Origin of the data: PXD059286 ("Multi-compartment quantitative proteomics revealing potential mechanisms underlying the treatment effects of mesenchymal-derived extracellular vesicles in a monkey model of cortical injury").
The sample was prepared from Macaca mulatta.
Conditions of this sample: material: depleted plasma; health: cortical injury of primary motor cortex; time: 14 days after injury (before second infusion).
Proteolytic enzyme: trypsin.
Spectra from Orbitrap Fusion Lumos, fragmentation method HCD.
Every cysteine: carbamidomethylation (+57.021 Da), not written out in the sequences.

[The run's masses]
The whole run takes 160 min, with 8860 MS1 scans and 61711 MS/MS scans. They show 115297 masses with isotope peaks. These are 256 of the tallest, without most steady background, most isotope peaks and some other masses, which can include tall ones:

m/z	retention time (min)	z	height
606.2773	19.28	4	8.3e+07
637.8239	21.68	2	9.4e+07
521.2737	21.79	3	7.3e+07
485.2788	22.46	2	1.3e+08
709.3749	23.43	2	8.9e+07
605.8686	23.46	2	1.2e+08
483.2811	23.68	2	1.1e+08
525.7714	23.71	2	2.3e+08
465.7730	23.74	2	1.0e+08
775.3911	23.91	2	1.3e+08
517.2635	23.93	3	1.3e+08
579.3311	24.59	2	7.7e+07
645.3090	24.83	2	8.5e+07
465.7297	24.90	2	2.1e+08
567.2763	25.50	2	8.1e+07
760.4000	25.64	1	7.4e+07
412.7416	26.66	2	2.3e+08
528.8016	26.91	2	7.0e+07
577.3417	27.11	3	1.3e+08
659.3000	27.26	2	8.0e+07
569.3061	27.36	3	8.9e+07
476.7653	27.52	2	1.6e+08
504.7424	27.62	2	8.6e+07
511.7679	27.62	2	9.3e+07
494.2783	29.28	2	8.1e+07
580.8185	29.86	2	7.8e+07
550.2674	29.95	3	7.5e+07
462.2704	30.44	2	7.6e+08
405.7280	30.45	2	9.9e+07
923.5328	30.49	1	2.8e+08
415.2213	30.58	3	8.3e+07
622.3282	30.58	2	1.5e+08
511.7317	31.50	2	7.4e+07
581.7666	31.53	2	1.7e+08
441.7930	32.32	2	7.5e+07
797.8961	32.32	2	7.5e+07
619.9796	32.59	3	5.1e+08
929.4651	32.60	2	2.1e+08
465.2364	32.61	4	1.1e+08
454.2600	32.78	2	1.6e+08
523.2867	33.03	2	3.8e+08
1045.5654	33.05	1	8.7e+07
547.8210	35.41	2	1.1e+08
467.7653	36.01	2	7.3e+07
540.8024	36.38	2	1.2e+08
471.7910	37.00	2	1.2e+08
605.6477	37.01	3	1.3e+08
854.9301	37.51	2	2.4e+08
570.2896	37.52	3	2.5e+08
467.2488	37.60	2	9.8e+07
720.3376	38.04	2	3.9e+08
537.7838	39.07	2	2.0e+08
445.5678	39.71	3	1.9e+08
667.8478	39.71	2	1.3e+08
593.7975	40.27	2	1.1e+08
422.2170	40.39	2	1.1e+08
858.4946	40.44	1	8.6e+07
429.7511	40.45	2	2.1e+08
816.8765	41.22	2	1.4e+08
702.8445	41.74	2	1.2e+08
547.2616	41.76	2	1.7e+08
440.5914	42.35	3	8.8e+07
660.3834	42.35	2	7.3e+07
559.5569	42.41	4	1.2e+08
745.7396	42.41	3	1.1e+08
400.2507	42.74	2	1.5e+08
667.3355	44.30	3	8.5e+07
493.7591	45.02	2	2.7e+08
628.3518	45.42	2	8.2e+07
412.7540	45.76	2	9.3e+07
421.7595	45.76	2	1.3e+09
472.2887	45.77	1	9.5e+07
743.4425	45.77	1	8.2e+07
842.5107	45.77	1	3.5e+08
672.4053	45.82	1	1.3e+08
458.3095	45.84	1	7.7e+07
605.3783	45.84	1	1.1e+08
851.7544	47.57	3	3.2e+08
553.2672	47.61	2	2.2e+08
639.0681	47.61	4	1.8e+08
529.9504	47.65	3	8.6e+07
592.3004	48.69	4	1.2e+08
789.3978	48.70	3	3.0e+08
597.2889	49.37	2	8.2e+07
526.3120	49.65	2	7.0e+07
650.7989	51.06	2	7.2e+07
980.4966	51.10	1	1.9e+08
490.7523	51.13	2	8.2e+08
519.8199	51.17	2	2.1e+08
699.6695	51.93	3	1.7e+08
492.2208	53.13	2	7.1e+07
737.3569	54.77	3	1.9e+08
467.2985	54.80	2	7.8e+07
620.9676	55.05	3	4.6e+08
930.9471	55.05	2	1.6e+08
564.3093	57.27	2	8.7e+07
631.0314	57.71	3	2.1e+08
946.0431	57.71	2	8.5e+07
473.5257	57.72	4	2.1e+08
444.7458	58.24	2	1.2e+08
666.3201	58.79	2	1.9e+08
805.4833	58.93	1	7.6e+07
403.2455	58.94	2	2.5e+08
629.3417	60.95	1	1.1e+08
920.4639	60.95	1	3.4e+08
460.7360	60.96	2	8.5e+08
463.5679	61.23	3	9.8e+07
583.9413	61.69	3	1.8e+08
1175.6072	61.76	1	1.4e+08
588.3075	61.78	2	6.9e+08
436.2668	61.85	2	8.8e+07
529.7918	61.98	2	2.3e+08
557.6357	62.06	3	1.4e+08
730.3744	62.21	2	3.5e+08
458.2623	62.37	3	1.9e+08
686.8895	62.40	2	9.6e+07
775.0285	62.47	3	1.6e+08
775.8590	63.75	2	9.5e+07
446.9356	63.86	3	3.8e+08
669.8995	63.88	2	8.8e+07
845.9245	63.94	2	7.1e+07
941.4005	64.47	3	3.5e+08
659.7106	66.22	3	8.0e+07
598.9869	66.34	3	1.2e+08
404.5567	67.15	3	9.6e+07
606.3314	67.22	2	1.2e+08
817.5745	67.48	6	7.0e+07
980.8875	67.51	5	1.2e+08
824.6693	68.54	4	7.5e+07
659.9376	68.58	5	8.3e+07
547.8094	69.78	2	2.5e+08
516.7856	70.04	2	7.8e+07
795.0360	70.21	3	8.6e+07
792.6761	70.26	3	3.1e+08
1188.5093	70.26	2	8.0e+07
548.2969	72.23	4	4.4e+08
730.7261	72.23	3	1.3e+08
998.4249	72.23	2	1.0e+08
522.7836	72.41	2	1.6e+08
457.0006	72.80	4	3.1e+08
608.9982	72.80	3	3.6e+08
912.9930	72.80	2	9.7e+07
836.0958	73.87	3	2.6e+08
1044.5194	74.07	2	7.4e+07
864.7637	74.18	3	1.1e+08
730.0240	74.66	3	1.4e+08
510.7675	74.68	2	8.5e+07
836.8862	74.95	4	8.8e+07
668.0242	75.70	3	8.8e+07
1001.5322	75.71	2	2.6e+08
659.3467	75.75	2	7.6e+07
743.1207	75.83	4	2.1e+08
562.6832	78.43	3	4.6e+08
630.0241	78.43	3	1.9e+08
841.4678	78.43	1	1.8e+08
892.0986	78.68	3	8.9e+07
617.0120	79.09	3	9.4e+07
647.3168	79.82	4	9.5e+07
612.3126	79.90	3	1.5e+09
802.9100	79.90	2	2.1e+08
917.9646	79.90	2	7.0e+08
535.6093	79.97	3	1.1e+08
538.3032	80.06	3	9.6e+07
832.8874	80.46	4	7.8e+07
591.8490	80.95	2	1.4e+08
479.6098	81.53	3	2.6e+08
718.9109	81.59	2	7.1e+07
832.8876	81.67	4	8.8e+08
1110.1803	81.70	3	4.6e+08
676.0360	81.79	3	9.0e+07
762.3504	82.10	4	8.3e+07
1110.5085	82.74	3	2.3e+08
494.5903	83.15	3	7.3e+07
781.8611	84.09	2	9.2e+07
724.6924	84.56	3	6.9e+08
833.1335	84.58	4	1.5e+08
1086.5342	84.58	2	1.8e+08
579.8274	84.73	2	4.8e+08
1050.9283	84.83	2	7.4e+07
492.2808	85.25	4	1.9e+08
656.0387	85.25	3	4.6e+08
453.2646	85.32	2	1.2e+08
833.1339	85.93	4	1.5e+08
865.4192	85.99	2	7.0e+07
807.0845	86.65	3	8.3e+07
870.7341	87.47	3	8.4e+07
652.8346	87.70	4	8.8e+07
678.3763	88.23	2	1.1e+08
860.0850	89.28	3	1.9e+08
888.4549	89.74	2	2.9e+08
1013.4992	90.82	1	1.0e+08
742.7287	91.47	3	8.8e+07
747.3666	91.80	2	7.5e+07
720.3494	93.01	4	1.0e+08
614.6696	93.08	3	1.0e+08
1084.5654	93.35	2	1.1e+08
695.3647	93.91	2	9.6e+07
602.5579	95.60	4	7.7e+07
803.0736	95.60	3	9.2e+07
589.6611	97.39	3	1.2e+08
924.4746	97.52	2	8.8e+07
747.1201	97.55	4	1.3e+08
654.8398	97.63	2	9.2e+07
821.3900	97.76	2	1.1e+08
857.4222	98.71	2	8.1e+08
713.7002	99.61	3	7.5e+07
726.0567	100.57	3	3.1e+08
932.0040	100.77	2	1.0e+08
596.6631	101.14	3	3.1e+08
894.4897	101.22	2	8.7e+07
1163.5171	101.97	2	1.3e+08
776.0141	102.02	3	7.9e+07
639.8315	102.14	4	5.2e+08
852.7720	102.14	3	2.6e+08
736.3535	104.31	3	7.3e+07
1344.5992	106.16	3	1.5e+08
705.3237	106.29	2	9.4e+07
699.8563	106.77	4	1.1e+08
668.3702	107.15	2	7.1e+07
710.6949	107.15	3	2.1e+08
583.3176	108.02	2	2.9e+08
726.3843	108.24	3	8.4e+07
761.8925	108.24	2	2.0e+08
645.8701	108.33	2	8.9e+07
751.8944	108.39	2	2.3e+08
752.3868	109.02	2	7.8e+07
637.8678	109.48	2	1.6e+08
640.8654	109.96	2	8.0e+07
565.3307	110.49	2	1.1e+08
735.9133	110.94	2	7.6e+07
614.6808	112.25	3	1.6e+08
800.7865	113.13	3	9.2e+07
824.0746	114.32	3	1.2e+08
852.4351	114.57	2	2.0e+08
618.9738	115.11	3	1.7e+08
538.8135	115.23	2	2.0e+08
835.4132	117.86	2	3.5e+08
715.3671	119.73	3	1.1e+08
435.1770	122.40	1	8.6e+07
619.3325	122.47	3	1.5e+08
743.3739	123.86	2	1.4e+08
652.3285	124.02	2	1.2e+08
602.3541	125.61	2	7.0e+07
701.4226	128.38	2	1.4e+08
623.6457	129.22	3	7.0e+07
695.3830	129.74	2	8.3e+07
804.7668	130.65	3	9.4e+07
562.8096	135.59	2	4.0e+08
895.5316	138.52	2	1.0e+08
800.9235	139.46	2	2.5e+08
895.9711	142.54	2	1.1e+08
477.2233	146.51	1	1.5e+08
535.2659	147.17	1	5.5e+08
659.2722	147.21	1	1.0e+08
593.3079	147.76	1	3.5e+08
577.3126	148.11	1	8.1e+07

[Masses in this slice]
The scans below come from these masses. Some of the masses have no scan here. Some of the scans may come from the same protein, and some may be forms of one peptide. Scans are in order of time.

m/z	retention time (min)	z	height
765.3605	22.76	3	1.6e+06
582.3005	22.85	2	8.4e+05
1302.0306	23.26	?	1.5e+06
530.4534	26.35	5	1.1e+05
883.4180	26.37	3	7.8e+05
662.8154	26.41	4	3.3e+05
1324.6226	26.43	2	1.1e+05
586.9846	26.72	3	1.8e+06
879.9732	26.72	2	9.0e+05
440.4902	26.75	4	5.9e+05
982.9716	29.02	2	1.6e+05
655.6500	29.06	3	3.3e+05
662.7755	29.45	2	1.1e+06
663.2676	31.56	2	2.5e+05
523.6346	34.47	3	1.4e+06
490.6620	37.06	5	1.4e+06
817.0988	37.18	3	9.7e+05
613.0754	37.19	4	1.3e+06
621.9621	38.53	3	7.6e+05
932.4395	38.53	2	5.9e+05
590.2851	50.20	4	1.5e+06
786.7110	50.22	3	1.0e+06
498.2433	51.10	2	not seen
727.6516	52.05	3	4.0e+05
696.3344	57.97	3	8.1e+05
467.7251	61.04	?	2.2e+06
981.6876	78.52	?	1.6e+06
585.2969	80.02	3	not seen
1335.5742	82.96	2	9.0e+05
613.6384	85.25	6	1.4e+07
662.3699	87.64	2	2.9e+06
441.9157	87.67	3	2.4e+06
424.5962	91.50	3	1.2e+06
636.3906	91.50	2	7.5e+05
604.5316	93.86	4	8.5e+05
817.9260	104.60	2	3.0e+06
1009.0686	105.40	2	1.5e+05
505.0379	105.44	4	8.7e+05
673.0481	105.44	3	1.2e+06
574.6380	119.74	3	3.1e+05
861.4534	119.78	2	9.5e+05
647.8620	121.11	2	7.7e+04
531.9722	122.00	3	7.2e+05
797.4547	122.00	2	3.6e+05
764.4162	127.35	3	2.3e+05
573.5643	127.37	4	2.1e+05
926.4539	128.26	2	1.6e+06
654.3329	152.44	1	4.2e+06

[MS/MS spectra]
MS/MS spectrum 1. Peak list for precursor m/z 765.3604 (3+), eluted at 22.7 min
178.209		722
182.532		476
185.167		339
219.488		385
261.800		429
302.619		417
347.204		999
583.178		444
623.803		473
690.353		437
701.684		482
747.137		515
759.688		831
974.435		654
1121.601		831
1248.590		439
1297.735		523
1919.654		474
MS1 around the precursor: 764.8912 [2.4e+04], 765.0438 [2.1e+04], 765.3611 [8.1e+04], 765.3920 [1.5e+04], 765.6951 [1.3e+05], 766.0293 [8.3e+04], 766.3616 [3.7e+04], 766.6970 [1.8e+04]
Peak identities:
- 347.20: y3
- 623.80: b10^2+
- 759.69: precursor-NH3^3+
- 974.44: b18^2+
Suggested sequence: RTCNRPVPQHGGPSCAGDATR
Certainty: tentative
Competing matches: none
From: Properdin (CFP, F7CGG5), if the peptide is right

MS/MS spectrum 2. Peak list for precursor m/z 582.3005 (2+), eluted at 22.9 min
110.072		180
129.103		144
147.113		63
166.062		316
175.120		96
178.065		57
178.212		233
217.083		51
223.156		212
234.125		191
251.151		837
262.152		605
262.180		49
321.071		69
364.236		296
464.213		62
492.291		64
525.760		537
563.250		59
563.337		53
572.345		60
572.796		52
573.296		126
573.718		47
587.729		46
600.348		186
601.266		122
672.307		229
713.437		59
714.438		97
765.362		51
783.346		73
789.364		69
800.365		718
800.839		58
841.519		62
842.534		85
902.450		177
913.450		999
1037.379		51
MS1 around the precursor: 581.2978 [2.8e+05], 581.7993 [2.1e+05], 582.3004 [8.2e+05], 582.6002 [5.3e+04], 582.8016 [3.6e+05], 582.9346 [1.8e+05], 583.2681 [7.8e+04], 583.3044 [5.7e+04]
Peak identities:
- 110.07: Imm-H
- 175.12: y1
- 223.16: a2
- 251.15: b2
- 262.15: y2
- 364.24: b3
- 464.21: y4
- 492.29: b4
- 525.76: y9^2+
- 563.34: b5
- 573.30: precursor-H2O^2+
- 601.27: y5
- 672.31: y6
- 783.35: y7-NH3
- 800.37: y7
- 902.45: b8
- 913.45: y8
Suggested sequence: IHIQAHSDSR
Certainty: firm
Competing matches: none
From: Complement C3 (LOC714514, A0A1D5QCC0)

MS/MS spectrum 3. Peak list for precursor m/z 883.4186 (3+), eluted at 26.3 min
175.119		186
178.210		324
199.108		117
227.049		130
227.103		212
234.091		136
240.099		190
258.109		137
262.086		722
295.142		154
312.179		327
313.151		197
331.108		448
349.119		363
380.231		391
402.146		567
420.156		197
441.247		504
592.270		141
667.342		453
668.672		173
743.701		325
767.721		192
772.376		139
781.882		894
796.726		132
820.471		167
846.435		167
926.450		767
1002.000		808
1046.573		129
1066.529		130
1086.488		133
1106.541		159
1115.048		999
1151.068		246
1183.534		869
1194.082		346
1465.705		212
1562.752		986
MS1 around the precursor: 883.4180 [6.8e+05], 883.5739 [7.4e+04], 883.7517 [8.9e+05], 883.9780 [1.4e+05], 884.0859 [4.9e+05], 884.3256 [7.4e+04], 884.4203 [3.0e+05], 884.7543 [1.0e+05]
Peak identities:
- 175.12: y1
- 199.11: int. PE-CO
- 227.10: int. PE
- 234.09: a2
- 262.09: b2
- 295.14: int. PSQ-H2O
- 312.18: y2
- 313.15: int. PSQ
- 331.11: b3-H2O
- 349.12: b3
- 380.23: int. KPPG
- 402.15: b4-H2O
- 420.16: b4
- 441.25: int. PSQK
- 592.27: b11^2+
- 667.34: int. PEPSQK
- 772.38: y6
- 781.88: b15^2+
- 926.45: y8
- 1002.00: y18^2+
- 1066.53: y19^2+
- 1086.49: b10
- 1106.54: y20-NH3^2+
- 1115.05: y20^2+
- 1183.53: b11
- 1194.08: y22^2+
- 1465.71: b14
- 1562.75: b15
Suggested sequence: TCSAPEPSQKPPGKPCPGPAYEHR
Certainty: firm
Competing matches: none
From: Properdin (CFP, F7CGG5)

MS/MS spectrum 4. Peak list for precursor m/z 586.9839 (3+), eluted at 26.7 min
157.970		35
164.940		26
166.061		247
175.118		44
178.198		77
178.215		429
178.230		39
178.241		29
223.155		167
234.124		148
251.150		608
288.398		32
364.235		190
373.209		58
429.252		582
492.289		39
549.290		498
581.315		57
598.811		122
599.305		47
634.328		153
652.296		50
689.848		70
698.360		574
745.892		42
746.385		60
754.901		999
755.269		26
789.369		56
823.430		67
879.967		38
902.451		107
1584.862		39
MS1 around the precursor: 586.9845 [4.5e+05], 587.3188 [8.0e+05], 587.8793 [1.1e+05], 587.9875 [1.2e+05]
Compared with scan 2, the neutral mass is about 595.34 Da heavier. Shared peaks include scan 2's b2, b3, b4, b8 and y1. Shifted by that mass, divided by the ion's charge: scan 2's y9^2+ to 823.43 (y14^2+ here).
Peak identities:
- 175.12: y1
- 223.16: a2
- 251.15: b2
- 364.24: b3
- 429.25: y7^2+
- 492.29: b4
- 549.29: y14^3+
- 598.81: y10^2+
- 634.33: y11^2+
- 689.85: y12-NH3^2+
- 698.36: y12^2+
- 745.89: y13-H2O^2+
- 746.39: y13-NH3^2+
- 754.90: y13^2+
- 823.43: y14^2+
- 879.97: precursor^2+
- 902.45: b8
Suggested sequence: IHIQAHSDSRQPLTR
Certainty: firm
Competing matches: none
From: Complement C3 (LOC714514, A0A1D5QCC0)

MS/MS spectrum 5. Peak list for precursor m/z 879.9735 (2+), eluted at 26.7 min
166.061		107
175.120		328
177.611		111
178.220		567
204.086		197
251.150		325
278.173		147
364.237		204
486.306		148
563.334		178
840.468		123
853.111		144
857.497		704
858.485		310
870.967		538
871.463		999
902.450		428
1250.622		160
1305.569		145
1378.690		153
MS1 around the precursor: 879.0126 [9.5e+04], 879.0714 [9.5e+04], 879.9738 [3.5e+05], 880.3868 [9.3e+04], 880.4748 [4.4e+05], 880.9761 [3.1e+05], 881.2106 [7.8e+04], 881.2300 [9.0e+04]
Same neutral mass as scan 4, in a different charge state and at about the same time. Recurring here: scan 4's b2, b3, b8 and y1.
Peak identities:
- 175.12: y1
- 251.15: b2
- 364.24: b3
- 486.31: y4
- 563.33: b5
- 840.47: y7-NH3
- 857.50: y7
- 870.97: precursor-H2O^2+
- 871.46: precursor-NH3^2+
- 902.45: b8
- 1250.62: y11-NH3
- 1378.69: y12-NH3
Suggested sequence: IHIQAHSDSRQPLTR
Certainty: good
Competing matches: none
From: Complement C3 (LOC714514, A0A1D5QCC0)

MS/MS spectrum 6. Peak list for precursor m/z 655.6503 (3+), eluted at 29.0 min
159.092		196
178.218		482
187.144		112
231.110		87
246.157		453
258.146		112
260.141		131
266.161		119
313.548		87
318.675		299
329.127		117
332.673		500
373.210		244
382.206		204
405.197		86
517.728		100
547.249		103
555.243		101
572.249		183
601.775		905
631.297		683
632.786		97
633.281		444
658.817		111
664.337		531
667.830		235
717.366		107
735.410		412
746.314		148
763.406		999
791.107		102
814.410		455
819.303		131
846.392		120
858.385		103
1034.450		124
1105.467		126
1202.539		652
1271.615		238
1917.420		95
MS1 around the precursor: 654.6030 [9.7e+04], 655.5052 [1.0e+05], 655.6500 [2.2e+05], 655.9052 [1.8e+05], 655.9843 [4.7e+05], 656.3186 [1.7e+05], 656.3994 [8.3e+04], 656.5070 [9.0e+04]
Peak identities:
- 258.15: y2-H2O
- 329.13: int. PAC
- 332.67: b5^2+
- 382.21: b6^2+
- 405.20: y3
- 517.73: y8^2+
- 572.25: int. PACKD
- 601.78: y10^2+
- 631.30: y5
- 658.82: b11-H2O^2+
- 664.34: b5
- 667.83: b11^2+
- 735.41: a6
- 746.31: y6
- 763.41: b6
- 1034.45: y8
- 1202.54: y10
Suggested sequence: RPCLHVPACKDPEEEK
Certainty: good
Competing matches: none
From: Properdin (CFP, F7CGG5)

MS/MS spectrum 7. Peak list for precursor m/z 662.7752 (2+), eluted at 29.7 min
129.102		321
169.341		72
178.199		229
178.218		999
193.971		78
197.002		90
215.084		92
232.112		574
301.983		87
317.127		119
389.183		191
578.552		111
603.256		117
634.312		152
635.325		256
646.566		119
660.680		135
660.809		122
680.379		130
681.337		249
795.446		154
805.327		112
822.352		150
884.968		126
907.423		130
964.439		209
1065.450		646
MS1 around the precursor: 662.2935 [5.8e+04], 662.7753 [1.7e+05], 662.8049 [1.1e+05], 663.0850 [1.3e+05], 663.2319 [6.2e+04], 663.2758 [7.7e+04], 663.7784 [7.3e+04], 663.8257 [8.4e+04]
Peak identities:
- 129.10: y1-H2O
- 232.11: a2
- 317.13: b3
- 805.33: y7-NH3
- 822.35: y7
- 1065.45: y9
Suggested sequence: CVGWNGQCSEK
Certainty: good
Competing matches: none
From: Properdin (CFP, F7CGG5)

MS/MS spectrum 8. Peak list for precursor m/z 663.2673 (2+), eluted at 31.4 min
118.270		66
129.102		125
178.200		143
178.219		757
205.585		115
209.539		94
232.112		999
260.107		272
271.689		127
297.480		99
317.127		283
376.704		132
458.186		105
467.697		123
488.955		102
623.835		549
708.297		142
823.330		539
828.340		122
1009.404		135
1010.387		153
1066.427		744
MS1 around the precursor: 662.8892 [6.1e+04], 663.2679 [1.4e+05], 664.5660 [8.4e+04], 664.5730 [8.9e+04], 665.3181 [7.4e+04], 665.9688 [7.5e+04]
Relative to scan 7, the neutral mass is about 0.98 Da heavier. Shared peaks include scan 7's b3. Shifted by that mass: that scan's y7 to 823.33, y9 to 1066.43.
Peak identities:
- 129.10: y1-H2O
- 232.11: a2
- 260.11: b2
- 317.13: b3
- 708.30: y6
- 823.33: y7
- 1009.40: y8
- 1066.43: y9
Suggested sequence: CVGWN[Deamidated]GQCSEK
Certainty: good
Competing matches: none
From: Properdin (CFP, F7CGG5)

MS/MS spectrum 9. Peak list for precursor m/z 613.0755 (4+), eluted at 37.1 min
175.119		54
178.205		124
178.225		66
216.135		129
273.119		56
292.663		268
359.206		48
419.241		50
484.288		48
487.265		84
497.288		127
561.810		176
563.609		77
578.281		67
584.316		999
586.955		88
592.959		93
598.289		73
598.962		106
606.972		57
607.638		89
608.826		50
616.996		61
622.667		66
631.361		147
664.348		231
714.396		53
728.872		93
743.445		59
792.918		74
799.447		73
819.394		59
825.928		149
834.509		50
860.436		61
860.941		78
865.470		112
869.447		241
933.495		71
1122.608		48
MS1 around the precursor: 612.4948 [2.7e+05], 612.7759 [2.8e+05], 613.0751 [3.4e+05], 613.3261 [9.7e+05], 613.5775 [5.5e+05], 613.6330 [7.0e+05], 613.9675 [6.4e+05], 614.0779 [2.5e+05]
Peak identities:
- 175.12: y1
- 216.14: int. SK
- 292.66: y6^2+
- 359.21: y3
- 484.29: b4
- 487.27: y5
- 497.29: b8^2+
- 561.81: b9^2+
- 584.32: y6
- 608.83: precursor-NH3^4+
- 622.67: b16^3+
- 631.36: b5
- 664.35: y13^2+
- 728.87: y14^2+
- 792.92: y15^2+
- 799.45: y8
- 825.93: b14^2+
- 860.44: b15-H2O^2+
- 860.94: b15-NH3^2+
- 865.47: b7
- 869.45: b15^2+
- 933.50: b16^2+
- 1122.61: b9
Suggested sequence: VRVEFPHKEPLCSASKPGAPSR
Certainty: firm
Competing matches: none
From: Complement C3 (LOC714514, A0A1D5QCC0)

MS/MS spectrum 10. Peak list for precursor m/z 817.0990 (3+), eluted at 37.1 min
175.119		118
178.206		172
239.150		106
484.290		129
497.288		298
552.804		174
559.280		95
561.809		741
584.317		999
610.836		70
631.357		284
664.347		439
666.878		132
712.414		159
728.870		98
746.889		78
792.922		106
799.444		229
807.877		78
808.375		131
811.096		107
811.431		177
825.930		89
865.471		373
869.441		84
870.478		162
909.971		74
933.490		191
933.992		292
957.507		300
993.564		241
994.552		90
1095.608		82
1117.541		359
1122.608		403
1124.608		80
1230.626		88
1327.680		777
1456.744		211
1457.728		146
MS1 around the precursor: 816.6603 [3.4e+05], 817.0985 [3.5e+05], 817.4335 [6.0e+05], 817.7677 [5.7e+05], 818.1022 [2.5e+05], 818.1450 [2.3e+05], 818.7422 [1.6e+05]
Same neutral mass as scan 9, in a different charge state and at about the same time. The peaks in common include that scan's b15^2+, b16^2+, y1, y6, y8, y13^2+, y14^2+ and y15^2+.
Peak identities:
- 175.12: y1
- 239.15: b2-NH3
- 484.29: b4
- 497.29: b8^2+
- 552.80: b9-H2O^2+
- 559.28: y11^2+
- 561.81: b9^2+
- 584.32: y6
- 631.36: b5
- 664.35: y13^2+
- 666.88: b11^2+
- 712.41: y7
- 728.87: y14^2+
- 746.89: b12^2+
- 792.92: y15^2+
- 799.44: y8
- 811.10: precursor-H2O^3+
- 811.43: precursor-NH3^3+
- 825.93: b14^2+
- 865.47: b7
- 869.44: b15^2+
- 870.48: y9
- 909.97: y17^2+
- 933.49: b16^2+
- 933.99: b16^2+ isotope
- 957.51: y10
- 993.56: b8
- 1117.54: y11
- 1122.61: b9
- 1230.63: y12
- 1327.68: y13
- 1456.74: y14
Suggested sequence: VRVEFPHKEPLCSASKPGAPSR
Certainty: firm
Competing matches: none
From: Complement C3 (LOC714514, A0A1D5QCC0)

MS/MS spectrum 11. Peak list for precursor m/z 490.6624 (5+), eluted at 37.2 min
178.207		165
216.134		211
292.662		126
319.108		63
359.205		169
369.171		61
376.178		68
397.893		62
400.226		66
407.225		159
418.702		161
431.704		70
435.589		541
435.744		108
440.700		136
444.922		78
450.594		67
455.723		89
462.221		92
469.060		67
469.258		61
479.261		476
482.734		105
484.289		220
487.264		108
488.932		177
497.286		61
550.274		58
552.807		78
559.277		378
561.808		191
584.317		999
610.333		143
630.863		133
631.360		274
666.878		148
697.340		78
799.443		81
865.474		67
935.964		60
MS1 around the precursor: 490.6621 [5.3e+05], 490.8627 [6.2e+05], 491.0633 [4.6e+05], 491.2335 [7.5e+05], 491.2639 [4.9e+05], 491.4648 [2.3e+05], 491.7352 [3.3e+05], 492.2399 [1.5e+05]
Same neutral mass as scan 10, in a different charge state and at about the same time. The peaks in common include scan 10's b5, b7, b8^2+, b9^2+, b11^2+, y6, y8 and y11^2+.
Peak identities:
- 216.13: int. SK
- 292.66: y6^2+
- 319.11: int. CSA
- 359.21: y3
- 400.23: y8^2+
- 407.23: b10^3+
- 435.74: y9^2+
- 444.92: b11^3+
- 469.26: y5-H2O
- 479.26: y10^2+
- 484.29: b4
- 487.26: y5
- 497.29: b8^2+
- 550.27: y11-H2O^2+
- 552.81: b9-H2O^2+
- 559.28: y11^2+
- 561.81: b9^2+
- 584.32: y6
- 610.33: b10^2+
- 631.36: b5
- 666.88: b11^2+
- 799.44: y8
- 865.47: b7
Suggested sequence: VRVEFPHKEPLCSASKPGAPSR
Certainty: firm
Competing matches: none
From: Complement C3 (LOC714514, A0A1D5QCC0)

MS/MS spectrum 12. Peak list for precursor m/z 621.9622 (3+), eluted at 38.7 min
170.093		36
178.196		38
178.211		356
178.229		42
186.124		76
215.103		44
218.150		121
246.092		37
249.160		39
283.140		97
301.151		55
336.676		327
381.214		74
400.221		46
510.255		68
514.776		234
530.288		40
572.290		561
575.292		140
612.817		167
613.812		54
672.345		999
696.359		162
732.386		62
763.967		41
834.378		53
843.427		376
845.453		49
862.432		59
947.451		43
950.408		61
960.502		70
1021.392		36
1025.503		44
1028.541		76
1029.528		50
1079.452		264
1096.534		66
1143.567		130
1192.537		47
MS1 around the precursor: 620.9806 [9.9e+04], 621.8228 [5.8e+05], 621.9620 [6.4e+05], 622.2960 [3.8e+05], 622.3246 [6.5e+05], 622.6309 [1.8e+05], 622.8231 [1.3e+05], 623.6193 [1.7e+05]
Peak identities:
- 246.09: b2
- 283.14: int. PGQ
- 336.68: y6^2+
- 575.29: y5
- 672.35: y6
- 950.41: b8
- 1025.50: y9-H2O
- 1079.45: b9
- 1192.54: b10
Suggested sequence: NMKSISCEEIPGQQSR
Certainty: good
Competing matches: none
From: Properdin (CFP, F7CGG5)

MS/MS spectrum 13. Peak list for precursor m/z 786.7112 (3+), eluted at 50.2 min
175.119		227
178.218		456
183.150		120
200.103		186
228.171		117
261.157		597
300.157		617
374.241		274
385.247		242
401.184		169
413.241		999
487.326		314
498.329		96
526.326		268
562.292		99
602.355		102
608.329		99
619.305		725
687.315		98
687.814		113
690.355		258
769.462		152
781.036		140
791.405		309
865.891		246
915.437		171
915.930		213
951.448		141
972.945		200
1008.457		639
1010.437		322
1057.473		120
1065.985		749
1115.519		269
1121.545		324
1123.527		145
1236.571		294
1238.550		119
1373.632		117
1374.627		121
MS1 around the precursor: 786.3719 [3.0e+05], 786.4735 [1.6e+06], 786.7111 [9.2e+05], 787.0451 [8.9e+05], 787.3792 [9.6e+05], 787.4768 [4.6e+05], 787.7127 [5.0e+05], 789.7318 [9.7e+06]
Peak identities:
- 175.12: y1
- 228.17: b2
- 401.18: int. VWD
- 562.29: y5
- 687.32: y13^2+
- 687.81: y13^2+ isotope
- 690.36: y7
- 781.04: precursor-NH3^3+
- 791.41: y8
- 865.89: y16^2+
- 915.44: y17^2+
- 951.45: y9
- 972.95: y18^2+
- 1008.46: y10
- 1057.47: y19-NH3^2+
- 1065.99: y19^2+
- 1115.52: y20^2+
- 1121.55: y11
- 1236.57: y12
- 1373.63: y13
- 1374.63: y13 isotope
Suggested sequence: KVWDVVEEHDIGCTAGSGKDR
Certainty: firm
Competing matches: none
From: Complement C3 (LOC714514, A0A1D5QCC0)

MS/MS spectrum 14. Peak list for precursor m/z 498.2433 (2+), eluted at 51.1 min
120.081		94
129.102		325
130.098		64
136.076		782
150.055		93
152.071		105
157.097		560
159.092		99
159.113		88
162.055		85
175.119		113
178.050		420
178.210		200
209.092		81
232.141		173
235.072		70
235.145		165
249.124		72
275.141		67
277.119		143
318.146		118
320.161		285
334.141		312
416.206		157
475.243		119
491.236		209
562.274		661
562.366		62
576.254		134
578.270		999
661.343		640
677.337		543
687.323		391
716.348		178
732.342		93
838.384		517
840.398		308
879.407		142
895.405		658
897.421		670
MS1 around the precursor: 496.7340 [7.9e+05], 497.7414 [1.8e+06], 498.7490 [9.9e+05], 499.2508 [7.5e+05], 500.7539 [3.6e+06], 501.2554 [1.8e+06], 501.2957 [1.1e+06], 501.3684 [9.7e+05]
Peak identities: -
Suggested sequence: unknown

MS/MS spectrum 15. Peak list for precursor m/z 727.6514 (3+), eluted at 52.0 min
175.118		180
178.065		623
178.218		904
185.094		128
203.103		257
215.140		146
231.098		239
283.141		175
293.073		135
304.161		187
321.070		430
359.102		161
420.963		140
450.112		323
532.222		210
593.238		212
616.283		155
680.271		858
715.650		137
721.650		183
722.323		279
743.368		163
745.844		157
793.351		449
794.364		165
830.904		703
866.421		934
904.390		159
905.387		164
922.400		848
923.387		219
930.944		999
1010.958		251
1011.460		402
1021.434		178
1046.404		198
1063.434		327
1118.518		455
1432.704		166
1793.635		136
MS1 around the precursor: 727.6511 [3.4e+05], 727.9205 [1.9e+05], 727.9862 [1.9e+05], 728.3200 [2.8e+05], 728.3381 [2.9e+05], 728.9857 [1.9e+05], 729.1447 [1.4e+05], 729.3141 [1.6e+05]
Peak identities:
- 175.12: y1
- 185.09: int. SP
- 293.07: a2
- 304.16: y2
- 321.07: b2
- 450.11: b3
- 532.22: b9^2+
- 593.24: y4
- 680.27: y5
- 721.65: precursor-H2O^3+
- 745.84: y12^2+
- 793.35: y6
- 830.90: y14^2+
- 866.42: y15^2+
- 904.39: y7-H2O
- 905.39: y7-H2O isotope
- 922.40: y7
- 930.94: y16^2+
- 1010.96: y17^2+
- 1011.46: y17^2+ isotope
- 1046.40: b9-NH3
- 1063.43: b9
- 1118.52: y9
Suggested sequence: CCEAGLRESPVELSCEER
Certainty: firm
Competing matches: none
From: Complement C3 (LOC714514, A0A1D5QCC0)

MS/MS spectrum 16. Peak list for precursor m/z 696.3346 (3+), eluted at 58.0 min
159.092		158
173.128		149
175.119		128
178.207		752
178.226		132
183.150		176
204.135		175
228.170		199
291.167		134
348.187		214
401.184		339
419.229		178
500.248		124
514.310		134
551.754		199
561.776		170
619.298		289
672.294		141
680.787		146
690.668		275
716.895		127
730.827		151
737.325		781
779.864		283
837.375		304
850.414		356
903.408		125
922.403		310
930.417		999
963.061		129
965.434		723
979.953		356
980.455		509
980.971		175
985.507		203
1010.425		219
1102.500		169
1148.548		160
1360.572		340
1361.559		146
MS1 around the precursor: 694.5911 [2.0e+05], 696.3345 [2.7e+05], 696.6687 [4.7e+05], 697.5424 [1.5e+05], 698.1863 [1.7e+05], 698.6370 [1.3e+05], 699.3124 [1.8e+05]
Relative to scan 13, the neutral mass is about 271.13 Da lighter. The peaks in common include scan 13's b2. Shifted by that mass: that scan's y5 to 291.17 (y3 here), y7 to 419.23 (y5 here), y10 to 737.33 (y8 here), y11 to 850.41 (y9 here), y12 to 965.43 (y10 here).
Peak identities:
- 159.09: Imm-W
- 204.14: y2
- 228.17: b2
- 291.17: y3
- 348.19: y4
- 401.18: int. VWD
- 419.23: y5
- 500.25: int. VWDV
- 551.75: y11^2+
- 561.78: b9^2+
- 619.30: b10^2+
- 680.79: y13^2+
- 690.67: precursor-NH3^3+
- 737.33: y8
- 779.86: y15^2+
- 837.38: y16^2+
- 850.41: y9
- 930.42: y17^2+
- 965.43: y10
- 979.95: y18^2+
- 980.46: y18^2+ isotope
- 985.51: b8
- 1102.50: y11
- 1360.57: y13
Suggested sequence: KVWDVVEEHDIGCTAGSGK
Certainty: firm
Competing matches: none
From: Complement C3 (LOC714514, A0A1D5QCC0)

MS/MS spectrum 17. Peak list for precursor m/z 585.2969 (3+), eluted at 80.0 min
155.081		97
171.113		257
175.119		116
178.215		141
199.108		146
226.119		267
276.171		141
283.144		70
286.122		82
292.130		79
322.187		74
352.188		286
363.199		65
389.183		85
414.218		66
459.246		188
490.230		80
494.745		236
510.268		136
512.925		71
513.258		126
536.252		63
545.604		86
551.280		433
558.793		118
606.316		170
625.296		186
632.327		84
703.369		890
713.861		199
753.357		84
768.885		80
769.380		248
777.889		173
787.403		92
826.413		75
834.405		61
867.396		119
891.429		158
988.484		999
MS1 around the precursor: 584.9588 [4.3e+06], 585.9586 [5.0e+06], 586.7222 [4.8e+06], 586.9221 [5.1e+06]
Peak identities:
- 155.08: int. PG
- 171.11: a2
- 175.12: y1
- 199.11: b2
- 226.12: int. PQ
- 276.17: int. FK
- 286.12: int. PGM
- 292.13: int. QY
- 322.19: y2
- 352.19: y5^2+
- 389.18: int. PQY
- 414.22: int. KPGM
- 459.25: y3
- 490.23: b4
- 494.75: y8^2+
- 536.25: int. PQYF
- 551.28: y13^3+
- 558.79: y9^2+
- 606.32: y4
- 632.33: y10^2+
- 703.37: y5
- 713.86: y11^2+
- 769.38: y12-NH3^2+
- 777.89: y12^2+
- 826.41: y13^2+
- 834.41: y6
- 891.43: y7
- 988.48: y8
Suggested sequence: TPQYFKPGMPFHFR picked at isotope +1
Certainty: firm
Competing matches: none
From: Complement C3 (LOC714514, A0A1D5QCC0)

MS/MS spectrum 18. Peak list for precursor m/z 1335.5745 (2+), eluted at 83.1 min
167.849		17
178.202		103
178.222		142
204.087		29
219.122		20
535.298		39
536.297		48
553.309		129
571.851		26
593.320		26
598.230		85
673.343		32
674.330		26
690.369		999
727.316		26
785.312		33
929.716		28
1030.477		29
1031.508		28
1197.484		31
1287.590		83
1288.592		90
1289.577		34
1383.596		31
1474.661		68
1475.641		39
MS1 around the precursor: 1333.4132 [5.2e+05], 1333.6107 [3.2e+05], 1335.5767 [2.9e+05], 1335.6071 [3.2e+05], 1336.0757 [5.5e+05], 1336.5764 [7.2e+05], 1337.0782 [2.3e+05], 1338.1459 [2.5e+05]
Peak identities:
- 535.30: int. PPPSR
- 593.32: y5
- 598.23: int. PCPQD
- 673.34: y6-NH3
- 690.37: y6
- 1197.48: b12
- 1287.59: y11
- 1288.59: y11 isotope
Suggested sequence: MSTGMDSLASTDWPCPQDPPPSRH
Certainty: tentative
Competing matches: none
From: Complement C3 (LOC714514, A0A1D5QCC0), if the peptide is right

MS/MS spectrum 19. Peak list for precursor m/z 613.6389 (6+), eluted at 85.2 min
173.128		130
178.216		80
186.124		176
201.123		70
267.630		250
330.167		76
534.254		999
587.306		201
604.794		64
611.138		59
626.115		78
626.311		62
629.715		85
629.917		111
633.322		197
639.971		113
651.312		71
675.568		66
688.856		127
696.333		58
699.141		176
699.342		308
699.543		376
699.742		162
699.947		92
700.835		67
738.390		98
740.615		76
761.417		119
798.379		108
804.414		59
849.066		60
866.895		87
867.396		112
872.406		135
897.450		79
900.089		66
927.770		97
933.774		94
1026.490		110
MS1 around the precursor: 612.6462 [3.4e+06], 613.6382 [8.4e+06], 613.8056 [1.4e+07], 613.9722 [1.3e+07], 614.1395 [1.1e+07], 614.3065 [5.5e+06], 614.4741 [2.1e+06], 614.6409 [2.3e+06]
Peak identities: -
Suggested sequence: no confident match

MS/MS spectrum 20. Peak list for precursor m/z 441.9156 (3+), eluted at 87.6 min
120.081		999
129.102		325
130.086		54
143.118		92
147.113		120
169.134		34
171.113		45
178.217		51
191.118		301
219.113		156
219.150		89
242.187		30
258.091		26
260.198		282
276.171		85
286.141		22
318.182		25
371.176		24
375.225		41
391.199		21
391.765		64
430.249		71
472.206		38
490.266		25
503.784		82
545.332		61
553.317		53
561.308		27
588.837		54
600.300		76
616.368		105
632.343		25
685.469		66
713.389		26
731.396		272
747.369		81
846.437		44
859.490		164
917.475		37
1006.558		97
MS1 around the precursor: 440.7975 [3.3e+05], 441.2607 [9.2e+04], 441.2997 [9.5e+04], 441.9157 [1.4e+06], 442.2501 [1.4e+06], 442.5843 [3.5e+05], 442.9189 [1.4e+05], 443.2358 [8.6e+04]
Peak identities:
- 120.08: Imm-F
- 129.10: y1-H2O
- 130.09: y1-NH3
- 143.12: int. AV-CO
- 147.11: y1
- 171.11: int. AV
- 191.12: a2
- 219.11: b2
- 242.19: y2-H2O
- 260.20: y2
- 276.17: int. FK
- 286.14: int. GLD
- 318.18: b3
- 375.23: y3
- 391.20: int. FKD
- 430.25: y8^2+
- 490.27: int. VFKD
- 503.78: y9^2+
- 545.33: y5
- 553.32: y10^2+
- 588.84: y11^2+
- 616.37: y6
- 713.39: y7-H2O
- 731.40: y7
- 859.49: y8
- 1006.56: y9
Suggested sequence: FAVFKDAGLDLK
Certainty: firm
Competing matches: none
From: Complement C3 (LOC714514, A0A1D5QCC0)

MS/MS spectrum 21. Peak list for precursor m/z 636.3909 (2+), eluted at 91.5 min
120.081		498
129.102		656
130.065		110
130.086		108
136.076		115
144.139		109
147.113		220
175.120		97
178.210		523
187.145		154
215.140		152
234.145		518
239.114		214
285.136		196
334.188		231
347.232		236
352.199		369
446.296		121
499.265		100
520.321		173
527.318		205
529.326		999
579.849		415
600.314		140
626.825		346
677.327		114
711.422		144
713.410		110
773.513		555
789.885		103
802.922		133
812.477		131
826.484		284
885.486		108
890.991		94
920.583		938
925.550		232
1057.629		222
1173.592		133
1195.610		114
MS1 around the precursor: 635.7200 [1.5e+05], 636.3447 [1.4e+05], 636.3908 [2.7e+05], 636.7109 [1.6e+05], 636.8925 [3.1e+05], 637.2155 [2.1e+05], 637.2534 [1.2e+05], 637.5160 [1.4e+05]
Peak identities:
- 120.08: Imm-F
- 129.10: y1-H2O
- 130.09: y1-NH3
- 147.11: y1
- 187.15: a2
- 215.14: b2
- 234.15: y2
- 239.11: int. TH
- 285.14: int. HF
- 334.19: b3-H2O
- 347.23: y3
- 352.20: b3
- 446.30: y4
- 499.27: b4
- 520.32: y9-H2O^2+
- 529.33: y9^2+
- 579.85: y10^2+
- 600.31: b5
- 773.51: y7
- 826.48: b7
- 920.58: y8
- 925.55: b8
- 1057.63: y9
Suggested sequence: ITHFTILVLSK
Certainty: firm
Competing matches: none
From: Complement C3 (LOC714514, A0A1D5QCC0)

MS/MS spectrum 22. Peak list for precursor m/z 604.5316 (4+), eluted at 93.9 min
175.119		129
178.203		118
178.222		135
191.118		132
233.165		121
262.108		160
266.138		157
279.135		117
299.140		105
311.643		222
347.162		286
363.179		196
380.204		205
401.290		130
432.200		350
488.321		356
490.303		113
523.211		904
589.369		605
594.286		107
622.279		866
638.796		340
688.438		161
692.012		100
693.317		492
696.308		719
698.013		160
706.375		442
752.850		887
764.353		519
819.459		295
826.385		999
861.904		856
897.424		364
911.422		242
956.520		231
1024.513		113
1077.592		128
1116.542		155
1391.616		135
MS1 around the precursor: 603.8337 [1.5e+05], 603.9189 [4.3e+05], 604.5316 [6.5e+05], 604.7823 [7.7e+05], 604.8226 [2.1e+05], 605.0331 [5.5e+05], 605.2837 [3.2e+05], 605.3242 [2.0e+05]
Peak identities:
- 175.12: y1
- 262.11: b5^2+
- 311.64: b6^2+
- 347.16: b7^2+
- 363.18: b4
- 490.30: y4
- 523.21: b5
- 594.29: a6
- 622.28: b6
- 638.80: y10^2+
- 693.32: b7
- 696.31: y11^2+
- 706.38: y6
- 752.85: y12^2+
- 764.35: b8
- 819.46: y7
- 826.39: y13^2+
- 861.90: y14^2+
- 897.42: y15^2+
- 911.42: b9
- 956.52: y8
- 1024.51: b10
- 1116.54: y9
- 1391.62: y11
Suggested sequence: HGPACVAAFLDCCHLSETLTR
Certainty: firm
Competing matches: none
From: Complement C3 (LOC714514, A0A1D5QCC0)

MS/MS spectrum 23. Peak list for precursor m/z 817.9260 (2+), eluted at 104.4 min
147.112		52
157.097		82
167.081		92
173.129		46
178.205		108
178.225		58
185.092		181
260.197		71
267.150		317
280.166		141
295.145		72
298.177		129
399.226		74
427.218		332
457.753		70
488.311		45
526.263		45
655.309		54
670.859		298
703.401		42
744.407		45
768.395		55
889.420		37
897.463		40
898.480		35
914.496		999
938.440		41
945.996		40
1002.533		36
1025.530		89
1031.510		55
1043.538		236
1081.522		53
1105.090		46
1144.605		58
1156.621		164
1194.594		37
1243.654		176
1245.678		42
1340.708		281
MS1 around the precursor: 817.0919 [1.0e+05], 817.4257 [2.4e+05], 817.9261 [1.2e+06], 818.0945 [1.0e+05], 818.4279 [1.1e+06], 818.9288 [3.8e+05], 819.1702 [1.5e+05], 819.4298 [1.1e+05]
Peak identities:
- 147.11: y1
- 157.10: int. PS-CO
- 167.08: int. PS-H2O
- 185.09: int. PS
- 260.20: y2
- 267.15: a2
- 280.17: int. PSL-H2O
- 295.15: b2
- 298.18: int. PSL
- 427.22: int. PSLE
- 457.75: y8^2+
- 488.31: y4
- 526.26: int. PNSQV
- 655.31: int. PNSQVE
- 670.86: y12^2+
- 703.40: y6
- 897.46: y8-NH3
- 914.50: y8
- 1025.53: y9-H2O
- 1043.54: y9
- 1156.62: y10
- 1243.65: y11
- 1340.71: y12
Suggested sequence: FFPSLEPNSQVELK
Certainty: firm
Competing matches: none
From: Complement C3 (LOC714514, A0A1D5QCC0)

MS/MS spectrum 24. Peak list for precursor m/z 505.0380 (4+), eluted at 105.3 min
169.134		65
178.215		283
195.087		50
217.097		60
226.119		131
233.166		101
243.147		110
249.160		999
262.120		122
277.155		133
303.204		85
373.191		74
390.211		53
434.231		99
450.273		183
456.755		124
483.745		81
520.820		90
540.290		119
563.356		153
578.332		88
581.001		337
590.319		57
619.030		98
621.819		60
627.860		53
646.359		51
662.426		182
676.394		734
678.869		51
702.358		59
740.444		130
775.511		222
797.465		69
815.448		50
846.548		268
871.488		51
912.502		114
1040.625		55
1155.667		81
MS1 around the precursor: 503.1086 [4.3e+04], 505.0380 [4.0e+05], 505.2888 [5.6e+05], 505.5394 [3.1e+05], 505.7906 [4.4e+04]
Peak identities:
- 195.09: int. GH
- 243.15: int. NK
- 249.16: a2
- 262.12: int. FN
- 277.16: b2
- 303.20: y3
- 450.27: y4
- 520.82: y10^2+
- 563.36: y5
- 578.33: y11^2+
- 581.00: y16^3+
- 621.82: b11^2+
- 662.43: y6
- 676.39: y13^2+
- 740.44: y14^2+
- 775.51: y7
- 797.47: y15^2+
- 846.55: y8
- 1040.63: y10
- 1155.67: y11
Suggested sequence: YIFNKPVDGHALVIFGVK
Certainty: firm
Competing matches: none
From: Complement C3 (LOC714514, A0A1D5QCC0)

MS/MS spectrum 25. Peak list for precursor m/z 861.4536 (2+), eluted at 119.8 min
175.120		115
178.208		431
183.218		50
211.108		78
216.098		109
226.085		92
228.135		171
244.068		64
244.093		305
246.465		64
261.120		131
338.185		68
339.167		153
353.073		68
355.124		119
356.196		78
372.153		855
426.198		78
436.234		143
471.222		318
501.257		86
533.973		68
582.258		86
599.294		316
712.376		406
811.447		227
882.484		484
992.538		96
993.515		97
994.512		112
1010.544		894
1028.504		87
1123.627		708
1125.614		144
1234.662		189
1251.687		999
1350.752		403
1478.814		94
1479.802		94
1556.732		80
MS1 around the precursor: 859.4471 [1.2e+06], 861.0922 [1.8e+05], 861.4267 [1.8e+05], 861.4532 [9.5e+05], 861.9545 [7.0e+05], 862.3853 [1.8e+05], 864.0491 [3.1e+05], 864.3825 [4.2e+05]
Peak identities:
- 175.12: y1
- 216.10: a2
- 226.09: b2-H2O
- 228.14: int. QV
- 244.09: b2
- 355.12: b3-NH3
- 356.20: int. QVQ
- 372.15: b3
- 436.23: y3
- 471.22: b4
- 582.26: b5-NH3
- 599.29: y4
- 811.45: y6
- 882.48: y7
- 993.52: b9-NH3
- 994.51: b9-NH3 isotope
- 1123.63: b10
- 1234.66: y10-NH3
- 1251.69: y10
- 1350.75: y11
- 1478.81: y12
Suggested sequence: NEQVQIQAVLYNFR
Certainty: firm
Competing matches: none
From: Complement C3 (LOC714514, A0A1D5QCC0)

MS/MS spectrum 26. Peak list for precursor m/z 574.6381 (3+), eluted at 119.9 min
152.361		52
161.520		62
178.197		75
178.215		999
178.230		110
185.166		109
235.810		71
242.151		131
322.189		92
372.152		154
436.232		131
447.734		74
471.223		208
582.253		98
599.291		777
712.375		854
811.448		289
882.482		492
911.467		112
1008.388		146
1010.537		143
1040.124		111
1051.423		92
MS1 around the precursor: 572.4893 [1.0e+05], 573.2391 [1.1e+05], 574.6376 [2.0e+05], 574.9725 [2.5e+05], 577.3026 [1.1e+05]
The same neutral mass as scan 25, at another charge and at about the same time. Shared peaks include scan 25's b3, b4, y3, y4, y6 and y7.
Peak identities:
- 242.15: int. QI
- 322.19: y2
- 372.15: b3
- 436.23: y3
- 471.22: b4
- 582.25: b5-NH3
- 599.29: y4
- 712.38: b6
- 811.45: y6
- 882.48: y7
- 911.47: b8
- 1010.54: b9
Suggested sequence: NEQVQIQAVLYNFR
Certainty: firm
Competing matches: none
From: Complement C3 (LOC714514, A0A1D5QCC0)

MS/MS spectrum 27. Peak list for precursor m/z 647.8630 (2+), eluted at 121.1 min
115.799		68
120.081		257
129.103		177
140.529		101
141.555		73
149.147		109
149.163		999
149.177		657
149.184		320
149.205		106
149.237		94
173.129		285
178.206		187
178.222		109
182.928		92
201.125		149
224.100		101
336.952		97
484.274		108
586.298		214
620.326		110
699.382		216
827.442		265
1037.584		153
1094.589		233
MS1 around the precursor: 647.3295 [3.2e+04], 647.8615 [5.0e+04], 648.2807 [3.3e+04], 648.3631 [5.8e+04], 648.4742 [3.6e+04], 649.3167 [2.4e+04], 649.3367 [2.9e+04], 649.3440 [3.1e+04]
Peak identities:
- 120.08: Imm-F
- 173.13: a2
- 201.13: b2
- 586.30: y4
- 699.38: y5
- 827.44: y6
- 1037.58: y8
- 1094.59: y9
Suggested sequence: SLGPIQLFYTR
Certainty: firm
Competing matches: none
From: Growth hormone receptor (GHR, P79194)

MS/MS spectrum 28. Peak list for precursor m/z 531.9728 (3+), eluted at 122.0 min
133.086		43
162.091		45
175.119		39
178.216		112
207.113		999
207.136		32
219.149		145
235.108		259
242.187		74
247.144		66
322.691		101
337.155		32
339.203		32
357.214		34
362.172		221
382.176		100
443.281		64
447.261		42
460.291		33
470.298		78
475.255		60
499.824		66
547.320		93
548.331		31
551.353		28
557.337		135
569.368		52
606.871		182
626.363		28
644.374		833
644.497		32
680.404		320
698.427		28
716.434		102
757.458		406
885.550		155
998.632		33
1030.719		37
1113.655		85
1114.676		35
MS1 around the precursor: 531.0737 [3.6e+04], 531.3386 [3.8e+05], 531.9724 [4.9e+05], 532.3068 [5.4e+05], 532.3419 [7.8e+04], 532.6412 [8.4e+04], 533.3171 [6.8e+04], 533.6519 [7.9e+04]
Peak identities:
- 175.12: y1
- 207.11: a2
- 219.15: int. FV-CO
- 235.11: b2
- 242.19: int. LK
- 247.14: int. FV
- 322.69: y6^2+
- 357.21: int. DLK
- 362.17: int. FVD
- 382.18: b3
- 443.28: y8^2+
- 460.29: y4
- 470.30: int. DLKL
- 475.26: int. FVDL
- 499.82: y9^2+
- 547.32: y5
- 548.33: y10-H2O^2+
- 557.34: y10^2+
- 606.87: y11^2+
- 626.36: y6-H2O
- 644.37: y6
- 680.40: y12^2+
- 757.46: y7
- 885.55: y8
- 998.63: y9
- 1113.66: y10
Suggested sequence: SFFVDLKLPSSVVR
Certainty: firm
Competing matches: none
From: Complement C3 (LOC714514, A0A1D5QCC0)

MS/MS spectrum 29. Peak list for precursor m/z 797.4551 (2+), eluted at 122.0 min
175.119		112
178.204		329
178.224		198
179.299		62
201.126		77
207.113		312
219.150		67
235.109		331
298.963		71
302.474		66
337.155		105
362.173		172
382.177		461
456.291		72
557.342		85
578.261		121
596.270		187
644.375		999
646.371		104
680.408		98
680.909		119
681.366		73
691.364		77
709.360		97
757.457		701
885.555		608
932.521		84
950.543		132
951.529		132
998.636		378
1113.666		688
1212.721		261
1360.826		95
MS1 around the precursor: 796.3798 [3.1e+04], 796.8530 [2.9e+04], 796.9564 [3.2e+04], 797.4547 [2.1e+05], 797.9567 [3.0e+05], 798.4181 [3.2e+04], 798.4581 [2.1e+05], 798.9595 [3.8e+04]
The same neutral mass as scan 28, at another charge and at about the same time. Recurring here: scan 28's y1, y6, y7, y8, y9, y10, y10^2+ and y12^2+.
Peak identities:
- 175.12: y1
- 207.11: a2
- 235.11: b2
- 362.17: int. FVD
- 382.18: b3
- 557.34: y10^2+
- 578.26: b5-H2O
- 596.27: b5
- 644.38: y6
- 680.41: y12^2+
- 680.91: y12^2+ isotope
- 681.37: a6
- 709.36: b6
- 757.46: y7
- 885.56: y8
- 932.52: b8-H2O
- 950.54: b8
- 998.64: y9
- 1113.67: y10
- 1212.72: y11
Suggested sequence: SFFVDLKLPSSVVR
Certainty: firm
Competing matches: none
From: Complement C3 (LOC714514, A0A1D5QCC0)

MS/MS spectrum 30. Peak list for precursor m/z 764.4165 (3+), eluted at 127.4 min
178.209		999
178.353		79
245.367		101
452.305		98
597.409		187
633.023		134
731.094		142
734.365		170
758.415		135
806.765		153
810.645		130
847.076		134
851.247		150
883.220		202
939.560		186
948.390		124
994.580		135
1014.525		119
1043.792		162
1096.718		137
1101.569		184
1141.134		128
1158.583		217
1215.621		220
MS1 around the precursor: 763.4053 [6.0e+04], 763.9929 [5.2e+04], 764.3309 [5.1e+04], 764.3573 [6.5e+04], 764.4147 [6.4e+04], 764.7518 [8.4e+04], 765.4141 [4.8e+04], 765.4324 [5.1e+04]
Peak identities:
- 597.41: y5
- 734.37: b6
- 758.42: precursor-H2O^3+
- 939.56: y8
- 1215.62: b11
Suggested sequence: ALMRDFPLVDGHNDLPLVLR
Certainty: good
Competing matches: none
From: Dipeptidase (EGK_12917, A0A8J8XBJ6)

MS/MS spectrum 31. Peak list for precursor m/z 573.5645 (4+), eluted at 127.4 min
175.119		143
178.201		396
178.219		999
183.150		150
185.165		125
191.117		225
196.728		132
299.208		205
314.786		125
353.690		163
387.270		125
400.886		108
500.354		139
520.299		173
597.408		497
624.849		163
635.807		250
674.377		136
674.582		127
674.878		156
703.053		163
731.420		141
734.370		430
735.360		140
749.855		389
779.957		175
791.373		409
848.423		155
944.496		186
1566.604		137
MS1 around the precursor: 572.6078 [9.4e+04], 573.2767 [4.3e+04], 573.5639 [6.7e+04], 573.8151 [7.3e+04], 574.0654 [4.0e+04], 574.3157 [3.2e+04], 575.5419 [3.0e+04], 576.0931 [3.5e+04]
Peak identities:
- 175.12: y1
- 299.21: y5^2+
- 387.27: y3
- 500.35: y4
- 597.41: y5
- 624.85: y11^2+
- 674.38: y12^2+
- 674.88: y12^2+ isotope
- 703.05: y18^3+
- 734.37: b6
- 791.37: b14^2+
- 944.50: b8
Suggested sequence: ALMRDFPLVDGHNDLPLVLR
Certainty: good
Competing matches: none
From: Dipeptidase (EGK_12917, A0A8J8XBJ6)

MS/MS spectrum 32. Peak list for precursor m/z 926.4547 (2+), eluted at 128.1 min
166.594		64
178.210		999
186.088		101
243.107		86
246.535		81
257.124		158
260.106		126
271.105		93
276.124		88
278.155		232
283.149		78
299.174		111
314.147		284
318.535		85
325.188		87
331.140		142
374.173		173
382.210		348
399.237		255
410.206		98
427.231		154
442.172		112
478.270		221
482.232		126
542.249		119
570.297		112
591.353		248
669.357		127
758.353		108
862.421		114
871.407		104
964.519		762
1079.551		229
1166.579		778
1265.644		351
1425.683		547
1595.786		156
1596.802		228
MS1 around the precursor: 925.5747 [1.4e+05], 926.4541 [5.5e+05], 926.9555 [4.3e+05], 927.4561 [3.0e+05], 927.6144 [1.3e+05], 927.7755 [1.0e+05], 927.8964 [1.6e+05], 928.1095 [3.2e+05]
Peak identities:
- 186.09: int. GQ
- 257.12: b3
- 260.11: int. CV
- 278.16: y2
- 299.17: int. QGL
- 314.15: b4
- 374.17: int. PFE
- 399.24: a5
- 410.21: b5-NH3
- 427.23: b5
- 478.27: y4
- 591.35: y5
- 862.42: y15^2+
- 964.52: y8
- 1079.55: y9
- 1166.58: y10
- 1265.64: y11
- 1425.68: y12
- 1595.79: y14
- 1596.80: y14 isotope
Suggested sequence: AGQGLCVSDPFELTVMK
Certainty: firm
Competing matches: none
From: Complement C3 (LOC714514, A0A1D5QCC0)

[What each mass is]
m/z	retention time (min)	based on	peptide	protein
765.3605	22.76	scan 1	RTCNRPVPQHGGPSCAGDATR (uncertain)	CFP, if the peptide is right
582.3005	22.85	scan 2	IHIQAHSDSR	Complement C3 (A0A1D5QCC0)
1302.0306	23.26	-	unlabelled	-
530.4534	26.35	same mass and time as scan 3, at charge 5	TCSAPEPSQKPPGKPCPGPAYEHR	CFP
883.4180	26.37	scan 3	TCSAPEPSQKPPGKPCPGPAYEHR	CFP
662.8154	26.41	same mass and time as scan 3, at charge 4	TCSAPEPSQKPPGKPCPGPAYEHR	CFP
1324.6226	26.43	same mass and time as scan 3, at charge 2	TCSAPEPSQKPPGKPCPGPAYEHR	CFP
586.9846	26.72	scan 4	IHIQAHSDSRQPLTR	Complement C3 (A0A1D5QCC0)
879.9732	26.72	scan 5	IHIQAHSDSRQPLTR	Complement C3 (A0A1D5QCC0)
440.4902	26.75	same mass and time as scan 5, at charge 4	IHIQAHSDSRQPLTR	Complement C3 (A0A1D5QCC0)
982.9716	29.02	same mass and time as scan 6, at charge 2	RPCLHVPACKDPEEEK	CFP
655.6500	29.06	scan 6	RPCLHVPACKDPEEEK	CFP
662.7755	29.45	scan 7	CVGWNGQCSEK	CFP
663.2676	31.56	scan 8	CVGWN[Deamidated]GQCSEK	CFP
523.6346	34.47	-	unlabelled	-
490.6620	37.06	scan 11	VRVEFPHKEPLCSASKPGAPSR	Complement C3 (A0A1D5QCC0)
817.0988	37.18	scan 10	VRVEFPHKEPLCSASKPGAPSR	Complement C3 (A0A1D5QCC0)
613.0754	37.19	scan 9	VRVEFPHKEPLCSASKPGAPSR	Complement C3 (A0A1D5QCC0)
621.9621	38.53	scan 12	NMKSISCEEIPGQQSR	CFP
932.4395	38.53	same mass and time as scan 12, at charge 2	NMKSISCEEIPGQQSR	CFP
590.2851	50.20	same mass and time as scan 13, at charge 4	KVWDVVEEHDIGCTAGSGKDR	Complement C3 (A0A1D5QCC0)
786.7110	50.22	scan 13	KVWDVVEEHDIGCTAGSGKDR	Complement C3 (A0A1D5QCC0)
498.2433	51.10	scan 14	unlabelled	-
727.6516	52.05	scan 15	CCEAGLRESPVELSCEER	Complement C3 (A0A1D5QCC0)
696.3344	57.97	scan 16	KVWDVVEEHDIGCTAGSGK	Complement C3 (A0A1D5QCC0)
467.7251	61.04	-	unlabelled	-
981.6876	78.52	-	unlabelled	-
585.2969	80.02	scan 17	TPQYFKPGMPFHFR picked at isotope +1	Complement C3 (A0A1D5QCC0)
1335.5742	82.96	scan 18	MSTGMDSLASTDWPCPQDPPPSRH (uncertain)	Complement C3 (A0A1D5QCC0), if the peptide is right
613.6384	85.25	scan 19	unlabelled	-
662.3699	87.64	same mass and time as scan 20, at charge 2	FAVFKDAGLDLK	Complement C3 (A0A1D5QCC0)
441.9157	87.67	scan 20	FAVFKDAGLDLK	Complement C3 (A0A1D5QCC0)
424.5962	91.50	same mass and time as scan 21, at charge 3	ITHFTILVLSK	Complement C3 (A0A1D5QCC0)
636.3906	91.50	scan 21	ITHFTILVLSK	Complement C3 (A0A1D5QCC0)
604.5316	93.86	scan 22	HGPACVAAFLDCCHLSETLTR	Complement C3 (A0A1D5QCC0)
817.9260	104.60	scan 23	FFPSLEPNSQVELK	Complement C3 (A0A1D5QCC0)
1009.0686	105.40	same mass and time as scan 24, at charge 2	YIFNKPVDGHALVIFGVK	Complement C3 (A0A1D5QCC0)
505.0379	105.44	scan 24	YIFNKPVDGHALVIFGVK	Complement C3 (A0A1D5QCC0)
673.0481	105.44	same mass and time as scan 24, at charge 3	YIFNKPVDGHALVIFGVK	Complement C3 (A0A1D5QCC0)
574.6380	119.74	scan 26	NEQVQIQAVLYNFR	Complement C3 (A0A1D5QCC0)
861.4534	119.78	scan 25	NEQVQIQAVLYNFR	Complement C3 (A0A1D5QCC0)
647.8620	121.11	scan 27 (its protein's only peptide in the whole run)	SLGPIQLFYTR	GHR (rests on one peptide)
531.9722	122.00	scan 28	SFFVDLKLPSSVVR	Complement C3 (A0A1D5QCC0)
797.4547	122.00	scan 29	SFFVDLKLPSSVVR	Complement C3 (A0A1D5QCC0)
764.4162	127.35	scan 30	ALMRDFPLVDGHNDLPLVLR	Dipeptidase (A0A8J8XBJ6)
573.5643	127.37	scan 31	ALMRDFPLVDGHNDLPLVLR	Dipeptidase (A0A8J8XBJ6)
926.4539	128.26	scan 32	AGQGLCVSDPFELTVMK	Complement C3 (A0A1D5QCC0)
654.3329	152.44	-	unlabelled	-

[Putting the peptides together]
- Scans 2, 4, 5, 9, 10, 11, 13, 15, 16, 17, 20, 21, 22, 23, 24, 25, 26, 28, 29 and 32: 15 peptides of Complement C3 (LOC714514, A0A1D5QCC0). These scans cover residues 130-144, 352-369, 451-464, 575-585, 661-674, 705-737, 786-803, 809-829, 904-948 and 954-975 of its 1747 residues. Scan 18 may belong here too.
- Scans 3, 6, 7, 8 and 12: 4 peptides of Properdin (CFP, F7CGG5). These scans cover residues 104-114, 223-246, 331-346 and 453-468 of its 469 residues. Scan 1 may belong here too.